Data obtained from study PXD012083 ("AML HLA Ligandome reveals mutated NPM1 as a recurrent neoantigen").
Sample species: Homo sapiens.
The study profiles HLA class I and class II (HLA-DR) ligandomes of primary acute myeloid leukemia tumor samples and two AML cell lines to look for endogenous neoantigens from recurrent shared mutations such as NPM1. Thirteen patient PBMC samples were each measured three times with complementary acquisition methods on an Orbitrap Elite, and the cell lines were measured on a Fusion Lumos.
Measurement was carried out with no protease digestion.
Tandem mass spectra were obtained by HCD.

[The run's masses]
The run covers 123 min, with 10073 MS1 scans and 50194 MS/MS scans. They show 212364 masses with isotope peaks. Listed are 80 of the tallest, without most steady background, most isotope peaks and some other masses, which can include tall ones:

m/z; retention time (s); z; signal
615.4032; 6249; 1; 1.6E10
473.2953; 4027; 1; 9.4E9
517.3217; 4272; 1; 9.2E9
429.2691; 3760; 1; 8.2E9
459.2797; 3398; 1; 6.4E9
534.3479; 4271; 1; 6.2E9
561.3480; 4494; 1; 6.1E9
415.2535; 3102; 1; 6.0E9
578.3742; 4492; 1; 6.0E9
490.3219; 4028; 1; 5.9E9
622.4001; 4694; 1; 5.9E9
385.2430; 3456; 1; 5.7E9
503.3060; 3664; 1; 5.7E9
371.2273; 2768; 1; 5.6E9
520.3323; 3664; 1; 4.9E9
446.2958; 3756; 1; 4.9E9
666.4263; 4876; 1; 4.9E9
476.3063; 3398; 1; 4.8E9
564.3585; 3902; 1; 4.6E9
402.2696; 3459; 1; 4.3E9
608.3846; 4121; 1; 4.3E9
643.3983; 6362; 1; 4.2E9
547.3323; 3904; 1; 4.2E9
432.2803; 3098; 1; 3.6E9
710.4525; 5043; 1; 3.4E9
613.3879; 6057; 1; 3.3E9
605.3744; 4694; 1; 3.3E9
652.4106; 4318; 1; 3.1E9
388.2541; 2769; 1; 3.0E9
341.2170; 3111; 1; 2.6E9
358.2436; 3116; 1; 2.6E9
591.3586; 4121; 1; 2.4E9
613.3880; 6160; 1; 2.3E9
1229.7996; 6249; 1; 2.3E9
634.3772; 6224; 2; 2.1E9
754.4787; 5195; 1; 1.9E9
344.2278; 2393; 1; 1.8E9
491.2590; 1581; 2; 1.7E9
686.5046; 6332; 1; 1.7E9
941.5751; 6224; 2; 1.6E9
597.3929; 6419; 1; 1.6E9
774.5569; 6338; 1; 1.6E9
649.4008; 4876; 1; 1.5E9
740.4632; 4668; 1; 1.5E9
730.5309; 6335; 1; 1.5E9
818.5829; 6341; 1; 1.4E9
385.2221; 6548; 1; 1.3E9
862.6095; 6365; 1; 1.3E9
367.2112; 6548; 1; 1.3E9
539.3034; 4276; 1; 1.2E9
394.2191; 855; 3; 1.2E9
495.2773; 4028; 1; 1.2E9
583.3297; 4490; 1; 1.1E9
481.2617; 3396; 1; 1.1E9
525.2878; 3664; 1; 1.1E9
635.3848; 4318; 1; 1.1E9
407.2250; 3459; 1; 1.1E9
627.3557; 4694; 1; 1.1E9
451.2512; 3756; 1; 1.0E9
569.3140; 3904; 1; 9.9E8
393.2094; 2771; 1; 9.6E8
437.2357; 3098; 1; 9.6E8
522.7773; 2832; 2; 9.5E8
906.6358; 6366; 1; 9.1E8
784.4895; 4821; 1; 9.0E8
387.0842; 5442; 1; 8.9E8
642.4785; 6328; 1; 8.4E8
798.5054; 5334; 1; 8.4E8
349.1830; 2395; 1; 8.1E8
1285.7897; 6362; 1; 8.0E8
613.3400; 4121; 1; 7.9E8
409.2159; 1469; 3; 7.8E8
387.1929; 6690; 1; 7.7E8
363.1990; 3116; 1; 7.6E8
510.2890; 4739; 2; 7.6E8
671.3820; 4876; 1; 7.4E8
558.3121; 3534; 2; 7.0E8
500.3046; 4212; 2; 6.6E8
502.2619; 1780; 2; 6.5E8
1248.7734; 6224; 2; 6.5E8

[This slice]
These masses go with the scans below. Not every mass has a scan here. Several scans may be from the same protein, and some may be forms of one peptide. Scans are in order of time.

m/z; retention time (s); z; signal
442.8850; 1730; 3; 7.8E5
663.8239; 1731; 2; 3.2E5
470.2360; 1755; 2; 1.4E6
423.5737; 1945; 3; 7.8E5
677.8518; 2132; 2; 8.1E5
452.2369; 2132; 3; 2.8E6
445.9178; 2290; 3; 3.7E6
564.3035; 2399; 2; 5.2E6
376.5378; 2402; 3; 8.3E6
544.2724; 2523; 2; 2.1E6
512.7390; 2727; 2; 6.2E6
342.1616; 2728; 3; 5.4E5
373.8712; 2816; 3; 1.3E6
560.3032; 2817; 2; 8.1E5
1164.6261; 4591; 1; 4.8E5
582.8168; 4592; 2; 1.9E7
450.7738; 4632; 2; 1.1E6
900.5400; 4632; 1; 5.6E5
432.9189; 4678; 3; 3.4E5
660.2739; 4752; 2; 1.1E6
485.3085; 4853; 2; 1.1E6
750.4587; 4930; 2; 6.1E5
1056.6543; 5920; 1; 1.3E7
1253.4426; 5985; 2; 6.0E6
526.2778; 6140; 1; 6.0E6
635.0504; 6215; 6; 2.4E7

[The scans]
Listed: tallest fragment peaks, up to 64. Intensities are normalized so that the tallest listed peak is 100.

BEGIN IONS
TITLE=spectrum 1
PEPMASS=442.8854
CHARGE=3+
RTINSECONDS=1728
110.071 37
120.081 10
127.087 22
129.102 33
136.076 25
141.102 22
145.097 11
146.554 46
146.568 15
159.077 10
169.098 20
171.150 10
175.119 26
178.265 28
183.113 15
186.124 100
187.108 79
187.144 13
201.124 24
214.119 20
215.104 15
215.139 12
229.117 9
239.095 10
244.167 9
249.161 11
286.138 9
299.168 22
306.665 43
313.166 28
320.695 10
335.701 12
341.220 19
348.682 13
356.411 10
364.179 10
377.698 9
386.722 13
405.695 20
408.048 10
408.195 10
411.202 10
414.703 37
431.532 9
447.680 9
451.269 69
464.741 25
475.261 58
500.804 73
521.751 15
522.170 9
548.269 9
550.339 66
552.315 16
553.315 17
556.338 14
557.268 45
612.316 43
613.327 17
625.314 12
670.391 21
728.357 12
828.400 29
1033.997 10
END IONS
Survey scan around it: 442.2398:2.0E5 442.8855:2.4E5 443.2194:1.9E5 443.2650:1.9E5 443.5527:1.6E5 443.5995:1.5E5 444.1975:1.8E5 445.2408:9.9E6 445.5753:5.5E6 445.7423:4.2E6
Explained peaks: y(1) = 175.119, y(5) = 475.261, y(6) = 612.316, y(6) 2+ = 306.665, y(7) 2+ = 364.179, y(8) = 828.400, y(8) 2+ = 414.703, y(10) 2+ = 521.751, y(11) 2+ = 557.268, b(2) = 214.119, y(8)-H2O 2+ = 405.695, y(11)-H2O 2+ = 548.269, a(2) = 186.124, int VAD = 286.138, immonium H = 110.071
Putative peptide: NVADVTDHGTAAR (confidence 99%)
Protein: Centrosomal protein of 68 kDa (CEP68, Q76N32)

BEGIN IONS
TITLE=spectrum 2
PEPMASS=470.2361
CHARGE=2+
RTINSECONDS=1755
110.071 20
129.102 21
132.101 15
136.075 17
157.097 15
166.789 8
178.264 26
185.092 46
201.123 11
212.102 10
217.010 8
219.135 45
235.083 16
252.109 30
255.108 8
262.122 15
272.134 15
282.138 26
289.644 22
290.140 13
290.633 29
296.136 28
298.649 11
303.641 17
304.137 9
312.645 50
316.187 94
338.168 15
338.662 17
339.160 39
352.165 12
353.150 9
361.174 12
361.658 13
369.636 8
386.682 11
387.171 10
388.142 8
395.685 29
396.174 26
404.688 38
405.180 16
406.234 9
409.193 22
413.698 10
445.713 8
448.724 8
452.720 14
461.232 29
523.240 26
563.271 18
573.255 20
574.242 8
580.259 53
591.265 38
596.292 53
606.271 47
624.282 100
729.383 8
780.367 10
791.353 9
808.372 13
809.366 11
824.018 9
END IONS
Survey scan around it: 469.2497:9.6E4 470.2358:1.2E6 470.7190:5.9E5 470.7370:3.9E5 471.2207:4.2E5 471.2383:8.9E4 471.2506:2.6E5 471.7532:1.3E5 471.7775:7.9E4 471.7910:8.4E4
Explained peaks: y(1) = 132.101, y(2) = 219.135, y(3) = 316.187, b(2) = 272.134, b(3) = 409.193, b(4) = 523.240, b(4) 2+ = 262.122, b(5) = 624.282, b(5) 2+ = 312.645, b(6) 2+ = 361.174, b(7) = 808.372, b(7) 2+ = 404.688, y(2)-H2O = 201.123, b(2)-NH3 = 255.108, b(5)-H2O = 606.271, b(5)-H2O 2+ = 303.641, b(5)-NH3 2+ = 304.137, b(6)-H2O 2+ = 352.165, b(7)-NH3 = 791.353, b(7)-H2O 2+ = 395.685, b(7)-NH3 2+ = 396.174, a(5) = 596.292, parent-H2O 2+ = 461.232, int PS-CO = 157.097, int PS = 185.092, int HN = 252.109, immonium H = 110.071
Putative peptide: DRHNTPSL (confidence 99%)
Protein: Enhancer of mRNA-decapping protein 4 (EDC4, Q6P2E9)

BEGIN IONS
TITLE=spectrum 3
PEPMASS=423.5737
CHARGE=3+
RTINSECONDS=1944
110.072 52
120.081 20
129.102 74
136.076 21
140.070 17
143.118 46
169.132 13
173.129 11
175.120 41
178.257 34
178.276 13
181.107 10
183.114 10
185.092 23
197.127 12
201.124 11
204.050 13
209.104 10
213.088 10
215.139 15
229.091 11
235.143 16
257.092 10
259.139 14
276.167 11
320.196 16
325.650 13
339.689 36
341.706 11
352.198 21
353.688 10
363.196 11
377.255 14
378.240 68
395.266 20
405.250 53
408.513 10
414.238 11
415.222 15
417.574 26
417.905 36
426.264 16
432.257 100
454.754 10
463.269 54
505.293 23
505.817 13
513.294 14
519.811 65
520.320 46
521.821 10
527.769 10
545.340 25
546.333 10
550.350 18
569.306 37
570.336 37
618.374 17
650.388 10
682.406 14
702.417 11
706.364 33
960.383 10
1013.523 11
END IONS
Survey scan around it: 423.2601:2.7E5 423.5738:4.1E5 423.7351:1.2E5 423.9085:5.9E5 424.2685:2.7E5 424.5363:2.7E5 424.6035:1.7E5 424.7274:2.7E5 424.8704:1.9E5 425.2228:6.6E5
Explained peaks: y(1) = 175.120, y(2) = 276.167, y(4) = 432.257, y(5) = 545.340, y(6) = 682.406, y(6) 2+ = 341.706, y(8) 2+ = 463.269, y(9) 2+ = 519.811, y(10) 2+ = 570.336, y(2)-NH3 = 259.139, y(8)-NH3 2+ = 454.754, b(2)-H2O = 213.088, b(5)-H2O = 569.306, b(6)-H2O = 706.364, b(6)-H2O 2+ = 353.688, parent-H2O 3+ = 417.574, parent-NH3 3+ = 417.905, int LS-CO = 173.129, int LS-H2O = 183.114, int TL-H2O = 197.127, int LS = 201.124, int TL = 215.139, immonium H = 110.072
Putative peptide: ETLSRHIGVTR (confidence 99%)
Protein: Piezo-type mechanosensitive ion channel component 1 (PIEZO1, Q92508)

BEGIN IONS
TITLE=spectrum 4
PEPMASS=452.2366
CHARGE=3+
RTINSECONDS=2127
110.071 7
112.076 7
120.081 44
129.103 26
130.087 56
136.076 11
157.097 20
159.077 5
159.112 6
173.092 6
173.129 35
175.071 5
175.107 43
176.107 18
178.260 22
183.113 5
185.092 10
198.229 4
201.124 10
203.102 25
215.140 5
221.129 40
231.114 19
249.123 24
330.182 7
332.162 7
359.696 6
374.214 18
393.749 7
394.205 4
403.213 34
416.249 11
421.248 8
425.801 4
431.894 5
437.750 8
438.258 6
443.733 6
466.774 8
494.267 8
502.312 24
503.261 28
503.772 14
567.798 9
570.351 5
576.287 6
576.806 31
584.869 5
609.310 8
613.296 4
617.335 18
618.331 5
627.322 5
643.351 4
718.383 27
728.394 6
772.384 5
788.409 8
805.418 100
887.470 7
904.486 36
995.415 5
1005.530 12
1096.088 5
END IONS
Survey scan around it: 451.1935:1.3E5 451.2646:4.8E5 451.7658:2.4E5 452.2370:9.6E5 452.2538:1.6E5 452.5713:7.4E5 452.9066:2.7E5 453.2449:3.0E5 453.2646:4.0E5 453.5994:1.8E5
Explained peaks: y(3) = 374.214, y(4) = 502.312, y(5) = 617.335, y(6) = 718.383, y(6) 2+ = 359.696, y(7) = 805.418, y(7) 2+ = 403.213, y(8) = 904.486, y(9) = 1005.530, y(9) 2+ = 503.261, y(10) 2+ = 576.806, y(11) 2+ = 627.322, b(2) = 203.102, y(7)-H2O 2+ = 394.205, y(8)-NH3 = 887.470, y(8)-H2O 2+ = 443.733, y(9)-H2O 2+ = 494.267, y(10)-H2O 2+ = 567.798, y(11)-H2O 2+ = 618.331, b(2)-H2O = 185.092, b(3)-H2O = 332.162, a(2) = 175.107, int TV-CO = 173.129, int TV-H2O = 183.113, int TV = 201.124, int TF-CO = 221.129, int TF-H2O = 231.114, int TF = 249.123, immonium F = 120.081
Putative peptide: TTFTVSTDKAQR (confidence 99%)
Protein: 3 beta-hydroxysteroid dehydrogenase type 7 (HSD3B7, Q9H2F3)

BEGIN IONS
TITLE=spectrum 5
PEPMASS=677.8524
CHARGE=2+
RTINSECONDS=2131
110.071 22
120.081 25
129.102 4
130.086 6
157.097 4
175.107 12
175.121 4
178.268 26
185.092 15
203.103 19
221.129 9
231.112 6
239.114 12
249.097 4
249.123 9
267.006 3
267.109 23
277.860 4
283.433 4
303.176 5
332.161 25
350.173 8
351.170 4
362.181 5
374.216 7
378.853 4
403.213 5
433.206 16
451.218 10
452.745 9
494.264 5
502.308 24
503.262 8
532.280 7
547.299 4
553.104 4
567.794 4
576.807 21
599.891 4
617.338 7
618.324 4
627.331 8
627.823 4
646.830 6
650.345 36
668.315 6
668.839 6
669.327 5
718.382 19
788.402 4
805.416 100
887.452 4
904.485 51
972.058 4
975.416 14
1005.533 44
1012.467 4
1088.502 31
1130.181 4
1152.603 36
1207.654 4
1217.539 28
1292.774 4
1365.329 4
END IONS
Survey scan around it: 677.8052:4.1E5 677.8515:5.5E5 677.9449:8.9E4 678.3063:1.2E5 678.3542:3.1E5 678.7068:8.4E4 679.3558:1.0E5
The same neutral mass as scan 4, at another charge and at about the same time. Shared peaks include that scan's y(6), y(7), y(7) 2+, y(8), y(9), y(9) 2+, y(10) 2+ and y(11) 2+.
Explained peaks: y(1) = 175.121, y(2) = 303.176, y(3) = 374.216, y(4) = 502.308, y(5) = 617.338, y(6) = 718.382, y(7) = 805.416, y(7) 2+ = 403.213, y(8) = 904.485, y(8) 2+ = 452.745, y(9) = 1005.533, y(9) 2+ = 503.262, y(10) = 1152.603, y(10) 2+ = 576.807, y(11) 2+ = 627.331, b(2) = 203.103, b(3) = 350.173, b(4) = 451.218, y(7)-NH3 = 788.402, y(8)-NH3 = 887.452, y(9)-H2O 2+ = 494.264, y(10)-H2O 2+ = 567.794, y(11)-H2O 2+ = 618.324, b(2)-H2O = 185.092, b(3)-H2O = 332.161, b(4)-H2O = 433.206, b(5)-H2O = 532.280, a(2) = 175.107, parent-H2O 2+ = 668.839, parent-NH3 2+ = 669.327, int TF-CO = 221.129, int TF-H2O = 231.112, int TF = 249.123, immonium F = 120.081
Putative peptide: TTFTVSTDKAQR (confidence 99%)
Protein: 3 beta-hydroxysteroid dehydrogenase type 7 (HSD3B7, Q9H2F3)

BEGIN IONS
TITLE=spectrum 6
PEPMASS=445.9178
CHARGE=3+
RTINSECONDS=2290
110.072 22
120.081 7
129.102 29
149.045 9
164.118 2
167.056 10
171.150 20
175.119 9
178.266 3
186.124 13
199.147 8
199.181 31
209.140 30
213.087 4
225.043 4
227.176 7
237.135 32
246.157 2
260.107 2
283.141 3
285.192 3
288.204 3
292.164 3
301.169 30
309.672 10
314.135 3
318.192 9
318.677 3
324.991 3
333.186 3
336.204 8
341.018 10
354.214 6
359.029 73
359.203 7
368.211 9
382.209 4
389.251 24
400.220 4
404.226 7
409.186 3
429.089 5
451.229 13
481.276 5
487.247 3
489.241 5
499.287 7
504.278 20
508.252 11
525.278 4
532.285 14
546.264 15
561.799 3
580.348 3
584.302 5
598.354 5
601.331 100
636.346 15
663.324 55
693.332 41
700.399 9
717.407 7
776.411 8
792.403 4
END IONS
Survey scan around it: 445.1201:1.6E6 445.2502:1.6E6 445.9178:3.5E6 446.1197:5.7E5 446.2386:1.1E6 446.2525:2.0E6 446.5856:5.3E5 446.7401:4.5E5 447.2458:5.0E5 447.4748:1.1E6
Explained peaks: y(1) = 175.119, y(2) = 288.204, y(3) = 389.251, y(4) = 504.278, y(5) = 601.331, y(5) 2+ = 301.169, y(6) = 700.399, b(2) = 237.135, b(3) = 336.204, b(4) = 451.229, b(5) = 508.252, b(6) = 636.346, b(6) 2+ = 318.677, b(7) 2+ = 368.211, y(3)-H2O 2+ = 186.124, y(4)-NH3 = 487.247, y(5)-NH3 = 584.302, y(5)-H2O 2+ = 292.164, b(3)-H2O = 318.192, b(6)-H2O 2+ = 309.672, b(7)-H2O = 717.407, b(7)-H2O 2+ = 359.203, a(2) = 209.140, int PD = 213.087, int GKV = 285.192, int PDT = 314.135, int VDGK = 400.220, immonium H = 110.072
Putative peptide: HVVDGKVPDTLR (confidence 99%)
Protein: Ubiquitin carboxyl-terminal hydrolase 32 (USP32, Q8NFA0)

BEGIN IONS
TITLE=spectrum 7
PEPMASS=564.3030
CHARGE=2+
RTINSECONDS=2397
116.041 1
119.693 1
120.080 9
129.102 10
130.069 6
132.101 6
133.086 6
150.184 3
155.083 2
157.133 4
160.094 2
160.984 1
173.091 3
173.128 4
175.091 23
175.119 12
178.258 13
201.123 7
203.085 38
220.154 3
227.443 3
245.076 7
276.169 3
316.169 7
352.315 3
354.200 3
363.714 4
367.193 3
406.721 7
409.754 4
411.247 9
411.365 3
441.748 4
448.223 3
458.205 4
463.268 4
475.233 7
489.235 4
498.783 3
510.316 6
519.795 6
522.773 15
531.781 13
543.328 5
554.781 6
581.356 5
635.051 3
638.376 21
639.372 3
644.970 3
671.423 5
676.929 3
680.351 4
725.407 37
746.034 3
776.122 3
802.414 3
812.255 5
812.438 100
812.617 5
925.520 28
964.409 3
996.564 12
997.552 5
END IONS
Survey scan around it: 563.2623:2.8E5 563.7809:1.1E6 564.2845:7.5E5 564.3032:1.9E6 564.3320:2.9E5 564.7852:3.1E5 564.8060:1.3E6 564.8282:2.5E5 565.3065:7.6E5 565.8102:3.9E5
Explained peaks: y(1) = 175.119, y(3) = 411.247, y(4) = 510.316, y(5) = 581.356, y(6) = 638.376, y(7) = 725.407, y(8) = 812.438, y(8) 2+ = 406.721, y(9) = 925.520, y(9) 2+ = 463.268, y(10) = 996.564, y(10) 2+ = 498.783, b(2) = 203.085, b(3) = 316.169, y(7)-H2O 2+ = 354.200, a(2) = 175.091, int IS-CO = 173.128, int IS = 201.123
Putative peptide: MAISSGAVVHR (confidence 99%)
Protein: Krueppel-like factor 16 (KLF16, Q9BXK1)

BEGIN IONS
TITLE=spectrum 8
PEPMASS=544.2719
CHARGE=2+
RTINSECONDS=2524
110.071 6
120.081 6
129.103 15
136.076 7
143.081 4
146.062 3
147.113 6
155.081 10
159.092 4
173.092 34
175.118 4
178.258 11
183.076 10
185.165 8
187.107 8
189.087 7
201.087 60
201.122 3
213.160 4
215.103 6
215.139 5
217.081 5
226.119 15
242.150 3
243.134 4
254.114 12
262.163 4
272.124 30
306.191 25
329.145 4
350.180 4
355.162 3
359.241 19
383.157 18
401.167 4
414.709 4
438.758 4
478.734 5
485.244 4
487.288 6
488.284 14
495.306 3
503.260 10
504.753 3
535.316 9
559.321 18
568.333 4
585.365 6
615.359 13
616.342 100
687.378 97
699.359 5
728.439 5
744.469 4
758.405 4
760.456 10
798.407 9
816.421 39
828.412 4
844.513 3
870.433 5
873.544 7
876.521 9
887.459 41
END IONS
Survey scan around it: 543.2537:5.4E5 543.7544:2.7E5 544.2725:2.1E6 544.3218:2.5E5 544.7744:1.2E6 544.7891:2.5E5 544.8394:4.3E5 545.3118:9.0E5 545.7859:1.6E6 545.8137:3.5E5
Explained peaks: y(3) = 359.241, y(4) = 488.284, y(5) = 559.321, y(6) = 616.342, y(7) = 687.378, y(8) = 816.421, y(9) = 887.459, b(2) = 201.087, b(3) = 272.124, b(4) = 401.167, y(8)-H2O = 798.407, y(9)-NH3 = 870.433, b(2)-H2O = 183.076, b(3)-H2O = 254.114, b(4)-H2O = 383.157, a(2) = 173.092, int AA = 143.081, int AEAG = 329.145
Putative peptide: EAAEAGAEARL (confidence 99%)
Protein: Protein scribble homolog (SCRIB, Q14160)

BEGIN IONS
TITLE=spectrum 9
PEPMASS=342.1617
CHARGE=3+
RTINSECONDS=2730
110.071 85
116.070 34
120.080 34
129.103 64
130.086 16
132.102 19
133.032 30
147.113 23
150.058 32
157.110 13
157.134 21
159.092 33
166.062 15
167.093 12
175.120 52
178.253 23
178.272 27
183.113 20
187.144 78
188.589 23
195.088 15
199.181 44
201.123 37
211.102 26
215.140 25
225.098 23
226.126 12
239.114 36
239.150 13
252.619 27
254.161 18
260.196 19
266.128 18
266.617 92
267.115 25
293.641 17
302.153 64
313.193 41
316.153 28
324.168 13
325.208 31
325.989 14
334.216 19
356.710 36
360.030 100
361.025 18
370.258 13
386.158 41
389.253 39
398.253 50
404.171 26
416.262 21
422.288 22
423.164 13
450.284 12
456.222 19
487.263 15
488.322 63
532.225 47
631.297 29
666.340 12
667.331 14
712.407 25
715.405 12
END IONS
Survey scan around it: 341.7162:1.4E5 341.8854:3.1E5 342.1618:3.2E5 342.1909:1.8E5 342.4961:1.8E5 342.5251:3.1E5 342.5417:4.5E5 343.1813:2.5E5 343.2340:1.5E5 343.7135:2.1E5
Explained peaks: y(1) = 150.058, b(3) = 404.171, b(4) = 532.225, b(4) 2+ = 266.617, b(5) = 631.297, b(5) 2+ = 316.153, b(3)-H2O = 386.158, a(2) = 239.114, immonium H = 110.071
Putative peptide: HEHQVMLM (confidence 95%)
Protein: Non-POU domain-containing octamer-binding protein (NONO, Q15233)

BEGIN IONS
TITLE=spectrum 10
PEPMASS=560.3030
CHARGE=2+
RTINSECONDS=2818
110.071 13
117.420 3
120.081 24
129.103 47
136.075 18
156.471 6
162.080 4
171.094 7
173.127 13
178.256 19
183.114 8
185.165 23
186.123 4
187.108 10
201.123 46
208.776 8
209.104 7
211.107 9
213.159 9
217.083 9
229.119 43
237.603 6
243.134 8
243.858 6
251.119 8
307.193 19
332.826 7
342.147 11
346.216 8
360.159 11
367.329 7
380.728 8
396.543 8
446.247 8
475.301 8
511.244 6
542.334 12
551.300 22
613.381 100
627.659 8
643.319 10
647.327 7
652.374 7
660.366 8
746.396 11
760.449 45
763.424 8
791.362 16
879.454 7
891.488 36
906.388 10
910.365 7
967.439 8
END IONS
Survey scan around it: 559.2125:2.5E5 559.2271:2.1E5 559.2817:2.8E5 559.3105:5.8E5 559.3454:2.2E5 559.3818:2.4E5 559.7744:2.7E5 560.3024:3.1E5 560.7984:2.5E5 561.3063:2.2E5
Explained peaks: y(5) = 613.381, y(5) 2+ = 307.193, y(6) = 760.449, y(6) 2+ = 380.728, y(7) = 891.488, y(7) 2+ = 446.247, b(2) = 229.119, b(3) = 360.159, b(2)-H2O = 211.107, b(3)-H2O = 342.147, a(2) = 201.123, parent-H2O 2+ = 551.300, immonium F = 120.081
Putative peptide: EVMFPKNVR (confidence 90%)
Protein: Palmitoyltransferase ZDHHC4 (ZDHHC4, Q9NPG8)

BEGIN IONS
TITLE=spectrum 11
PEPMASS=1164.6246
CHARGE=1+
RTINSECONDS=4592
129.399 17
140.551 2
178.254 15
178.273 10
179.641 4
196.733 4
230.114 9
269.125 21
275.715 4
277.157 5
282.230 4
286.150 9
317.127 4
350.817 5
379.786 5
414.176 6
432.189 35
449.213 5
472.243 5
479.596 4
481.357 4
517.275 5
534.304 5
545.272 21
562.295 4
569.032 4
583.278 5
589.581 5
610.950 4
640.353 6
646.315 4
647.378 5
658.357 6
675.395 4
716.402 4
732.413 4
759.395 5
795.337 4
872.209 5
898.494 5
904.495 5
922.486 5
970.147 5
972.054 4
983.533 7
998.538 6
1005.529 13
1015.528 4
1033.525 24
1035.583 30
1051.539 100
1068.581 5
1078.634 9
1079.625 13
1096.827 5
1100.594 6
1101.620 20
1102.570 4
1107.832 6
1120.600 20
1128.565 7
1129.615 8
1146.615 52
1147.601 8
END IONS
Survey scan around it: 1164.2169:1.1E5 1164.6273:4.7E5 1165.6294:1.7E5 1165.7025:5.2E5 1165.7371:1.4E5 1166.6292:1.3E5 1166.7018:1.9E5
Explained peaks: y(8) = 1035.583, b(2) = 286.150, b(3) = 449.213, b(4) = 562.295, b(5) = 675.395, b(7) = 904.495, b(8) = 1033.525, y(4)-H2O = 472.243, b(4)-NH3 = 545.272, b(5)-NH3 = 658.357, b(6)-NH3 = 759.395, b(8)-H2O = 1015.528, a(4) = 534.304, a(8) = 1005.529, parent-H2O = 1146.615, parent-NH3 = 1147.601
Putative peptide: ERYLLTQEL (confidence 99%)
Protein: Piezo-type mechanosensitive ion channel component 1 (PIEZO1, Q92508)

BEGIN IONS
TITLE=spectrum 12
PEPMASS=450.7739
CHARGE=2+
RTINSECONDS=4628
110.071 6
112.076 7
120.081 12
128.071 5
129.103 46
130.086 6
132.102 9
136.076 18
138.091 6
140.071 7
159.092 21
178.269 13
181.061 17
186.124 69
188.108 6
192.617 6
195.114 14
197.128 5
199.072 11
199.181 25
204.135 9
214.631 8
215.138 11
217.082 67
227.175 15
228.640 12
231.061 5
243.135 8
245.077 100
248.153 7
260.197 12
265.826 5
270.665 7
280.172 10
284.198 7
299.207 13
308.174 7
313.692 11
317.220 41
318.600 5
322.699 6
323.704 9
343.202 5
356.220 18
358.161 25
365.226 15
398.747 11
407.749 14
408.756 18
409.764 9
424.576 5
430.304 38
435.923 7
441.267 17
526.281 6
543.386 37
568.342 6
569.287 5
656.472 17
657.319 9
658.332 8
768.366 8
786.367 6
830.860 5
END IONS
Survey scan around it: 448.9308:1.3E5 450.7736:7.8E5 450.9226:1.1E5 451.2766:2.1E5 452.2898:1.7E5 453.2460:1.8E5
Explained peaks: y(1) = 132.102, y(2) = 260.197, y(3) = 317.220, y(4) = 430.304, y(5) = 543.386, y(6) = 656.472, b(2) = 245.077, b(3) = 358.161, y(3)-H2O = 299.207, a(2) = 217.082, int LIG = 284.198, int EIL = 356.220
Putative peptide: DEILIGKI (confidence 95%)
Protein: DNA-directed RNA polymerase III subunit RPC8 (POLR3H, Q9Y535)

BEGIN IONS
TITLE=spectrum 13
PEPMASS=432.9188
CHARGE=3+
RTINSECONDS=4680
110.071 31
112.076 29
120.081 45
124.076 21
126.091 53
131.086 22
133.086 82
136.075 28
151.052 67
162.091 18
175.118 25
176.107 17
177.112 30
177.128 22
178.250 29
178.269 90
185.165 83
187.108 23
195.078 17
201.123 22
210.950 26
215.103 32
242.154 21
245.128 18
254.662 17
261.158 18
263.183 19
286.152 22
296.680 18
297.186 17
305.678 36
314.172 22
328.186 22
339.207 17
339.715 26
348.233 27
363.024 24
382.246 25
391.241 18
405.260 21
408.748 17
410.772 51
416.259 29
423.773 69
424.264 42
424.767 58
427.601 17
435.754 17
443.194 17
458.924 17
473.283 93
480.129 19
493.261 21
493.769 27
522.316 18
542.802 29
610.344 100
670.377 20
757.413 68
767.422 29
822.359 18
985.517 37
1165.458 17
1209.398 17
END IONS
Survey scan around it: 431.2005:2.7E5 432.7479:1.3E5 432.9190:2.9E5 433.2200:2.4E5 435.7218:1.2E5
Explained peaks: y(1) = 175.118, y(3) = 416.259, y(4) = 473.283, y(5) = 610.344, y(5) 2+ = 305.678, y(6) = 757.413, y(7) 2+ = 435.754, y(8) = 985.517, y(8) 2+ = 493.261, y(9) 2+ = 542.802, a(2) = 185.165, int VVD = 314.172, int VDL = 328.186, immonium H = 110.071, immonium F = 120.081
Putative peptide: IVVDLFHGQLR (confidence 99%)
Protein: Ubiquitin carboxyl-terminal hydrolase 32 (USP32, Q8NFA0)

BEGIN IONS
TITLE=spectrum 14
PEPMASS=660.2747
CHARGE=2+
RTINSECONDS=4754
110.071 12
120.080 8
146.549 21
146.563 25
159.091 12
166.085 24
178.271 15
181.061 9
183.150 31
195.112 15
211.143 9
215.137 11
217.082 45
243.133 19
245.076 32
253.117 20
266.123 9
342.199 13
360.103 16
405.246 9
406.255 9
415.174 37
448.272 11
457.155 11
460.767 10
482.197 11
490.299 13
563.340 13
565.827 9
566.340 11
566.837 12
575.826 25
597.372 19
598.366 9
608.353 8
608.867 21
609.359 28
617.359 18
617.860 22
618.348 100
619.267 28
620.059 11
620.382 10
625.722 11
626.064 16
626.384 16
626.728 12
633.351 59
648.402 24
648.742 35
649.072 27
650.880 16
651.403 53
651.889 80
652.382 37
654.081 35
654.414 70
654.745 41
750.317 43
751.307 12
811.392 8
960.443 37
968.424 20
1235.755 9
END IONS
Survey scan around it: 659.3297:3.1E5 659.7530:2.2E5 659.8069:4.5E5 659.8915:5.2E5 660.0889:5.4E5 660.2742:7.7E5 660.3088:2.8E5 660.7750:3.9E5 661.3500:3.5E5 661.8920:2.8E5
Explained peaks: y(3) = 415.174, y(5) = 619.267, y(8) = 960.443, b(2) = 245.076, b(3) = 360.103, b(4) = 457.155, a(2) = 217.082, immonium H = 110.071, immonium F = 120.080
Putative peptide: DEDPIMGFHQM (confidence 99%)
Protein: Nuclear transport factor 2 (NUTF2, P61970)

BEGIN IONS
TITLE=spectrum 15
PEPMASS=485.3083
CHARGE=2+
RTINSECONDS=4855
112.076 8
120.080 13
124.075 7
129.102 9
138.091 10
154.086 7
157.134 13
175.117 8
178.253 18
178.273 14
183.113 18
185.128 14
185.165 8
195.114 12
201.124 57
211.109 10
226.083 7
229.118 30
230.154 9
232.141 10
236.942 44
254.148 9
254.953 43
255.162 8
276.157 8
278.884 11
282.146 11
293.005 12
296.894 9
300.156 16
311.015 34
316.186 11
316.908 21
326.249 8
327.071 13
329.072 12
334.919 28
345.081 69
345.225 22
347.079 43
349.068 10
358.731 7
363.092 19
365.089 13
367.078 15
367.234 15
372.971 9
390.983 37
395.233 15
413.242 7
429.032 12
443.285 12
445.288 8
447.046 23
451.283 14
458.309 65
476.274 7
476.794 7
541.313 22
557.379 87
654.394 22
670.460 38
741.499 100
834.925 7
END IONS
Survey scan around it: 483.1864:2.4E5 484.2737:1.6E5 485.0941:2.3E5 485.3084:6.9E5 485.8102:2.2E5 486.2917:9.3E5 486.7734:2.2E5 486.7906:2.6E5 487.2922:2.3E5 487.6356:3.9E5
Explained peaks: y(1) = 175.117, y(2) = 232.141, y(3) = 345.225, y(4) = 458.309, y(5) = 557.379, y(6) = 670.460, y(7) = 741.499, b(2) = 229.118, b(3) = 300.156, b(4) = 413.242, b(2)-H2O = 211.109, b(3)-H2O = 282.146, b(4)-H2O = 395.233, a(2) = 201.124, parent-NH3 2+ = 476.794
Putative peptide: EVALVLLGR (confidence 99%)
Protein: Protein scribble homolog (SCRIB, Q14160)

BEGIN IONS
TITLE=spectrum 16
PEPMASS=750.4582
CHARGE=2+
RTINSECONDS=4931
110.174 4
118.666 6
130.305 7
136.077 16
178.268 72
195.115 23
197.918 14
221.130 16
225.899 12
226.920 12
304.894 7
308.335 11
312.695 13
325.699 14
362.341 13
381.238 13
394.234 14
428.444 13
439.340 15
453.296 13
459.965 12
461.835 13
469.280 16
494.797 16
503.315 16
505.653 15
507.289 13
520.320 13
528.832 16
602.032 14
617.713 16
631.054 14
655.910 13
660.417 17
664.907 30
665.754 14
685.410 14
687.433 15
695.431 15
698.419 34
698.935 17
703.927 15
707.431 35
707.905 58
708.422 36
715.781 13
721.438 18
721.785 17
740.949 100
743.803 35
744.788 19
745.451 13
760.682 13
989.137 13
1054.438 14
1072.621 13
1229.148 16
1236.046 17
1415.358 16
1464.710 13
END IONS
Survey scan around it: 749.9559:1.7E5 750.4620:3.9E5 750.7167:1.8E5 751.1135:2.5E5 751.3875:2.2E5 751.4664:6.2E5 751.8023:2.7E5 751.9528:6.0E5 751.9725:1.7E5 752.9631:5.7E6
Explained peaks: -
Putative peptide: unassigned

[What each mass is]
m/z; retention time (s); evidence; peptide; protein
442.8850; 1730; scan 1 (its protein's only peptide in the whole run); NVADVTDHGTAAR; CEP68 (rests on one peptide)
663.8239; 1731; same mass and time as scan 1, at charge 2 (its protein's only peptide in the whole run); NVADVTDHGTAAR; CEP68 (rests on one peptide)
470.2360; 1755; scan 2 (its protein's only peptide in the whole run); DRHNTPSL; EDC4 (rests on one peptide)
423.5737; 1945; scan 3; ETLSRHIGVTR; PIEZO1
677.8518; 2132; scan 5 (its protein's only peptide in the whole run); TTFTVSTDKAQR; HSD3B7 (rests on one peptide)
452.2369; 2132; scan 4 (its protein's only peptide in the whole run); TTFTVSTDKAQR; HSD3B7 (rests on one peptide)
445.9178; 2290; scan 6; HVVDGKVPDTLR; USP32
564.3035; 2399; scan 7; MAISSGAVVHR; KLF16
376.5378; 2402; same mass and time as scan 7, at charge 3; MAISSGAVVHR; KLF16
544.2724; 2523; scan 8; EAAEAGAEARL; SCRIB
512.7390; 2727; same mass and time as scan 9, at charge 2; HEHQVMLM; NONO
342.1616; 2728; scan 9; HEHQVMLM; NONO
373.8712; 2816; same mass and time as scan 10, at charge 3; EVMFPKNVR; ZDHHC4
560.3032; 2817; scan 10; EVMFPKNVR; ZDHHC4
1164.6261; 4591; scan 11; ERYLLTQEL; PIEZO1
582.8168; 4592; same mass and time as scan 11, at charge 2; ERYLLTQEL; PIEZO1
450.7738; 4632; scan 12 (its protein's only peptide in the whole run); DEILIGKI; POLR3H (rests on one peptide)
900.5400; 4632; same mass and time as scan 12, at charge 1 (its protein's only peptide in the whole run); DEILIGKI; POLR3H (rests on one peptide)
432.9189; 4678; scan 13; IVVDLFHGQLR; USP32
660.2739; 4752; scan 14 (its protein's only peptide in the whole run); DEDPIMGFHQM; NUTF2 (rests on one peptide)
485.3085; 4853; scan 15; EVALVLLGR; SCRIB
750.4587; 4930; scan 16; no label; -
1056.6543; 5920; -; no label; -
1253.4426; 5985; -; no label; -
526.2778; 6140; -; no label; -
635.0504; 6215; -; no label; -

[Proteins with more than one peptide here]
- Scans 3 and 11: 2 peptides of Piezo-type mechanosensitive ion channel component 1 (PIEZO1, Q92508). These scans cover residues 99-109 and 1546-1554 of its 2521 residues.
- Scans 6 and 13: 2 peptides of Ubiquitin carboxyl-terminal hydrolase 32 (USP32, Q8NFA0). These scans cover residues 121-132 and 878-888 of its 1604 residues.
- Scans 8 and 15: 2 peptides of Protein scribble homolog (SCRIB, Q14160). These scans cover residues 1406-1416 and 1615-1623 of its 1655 residues.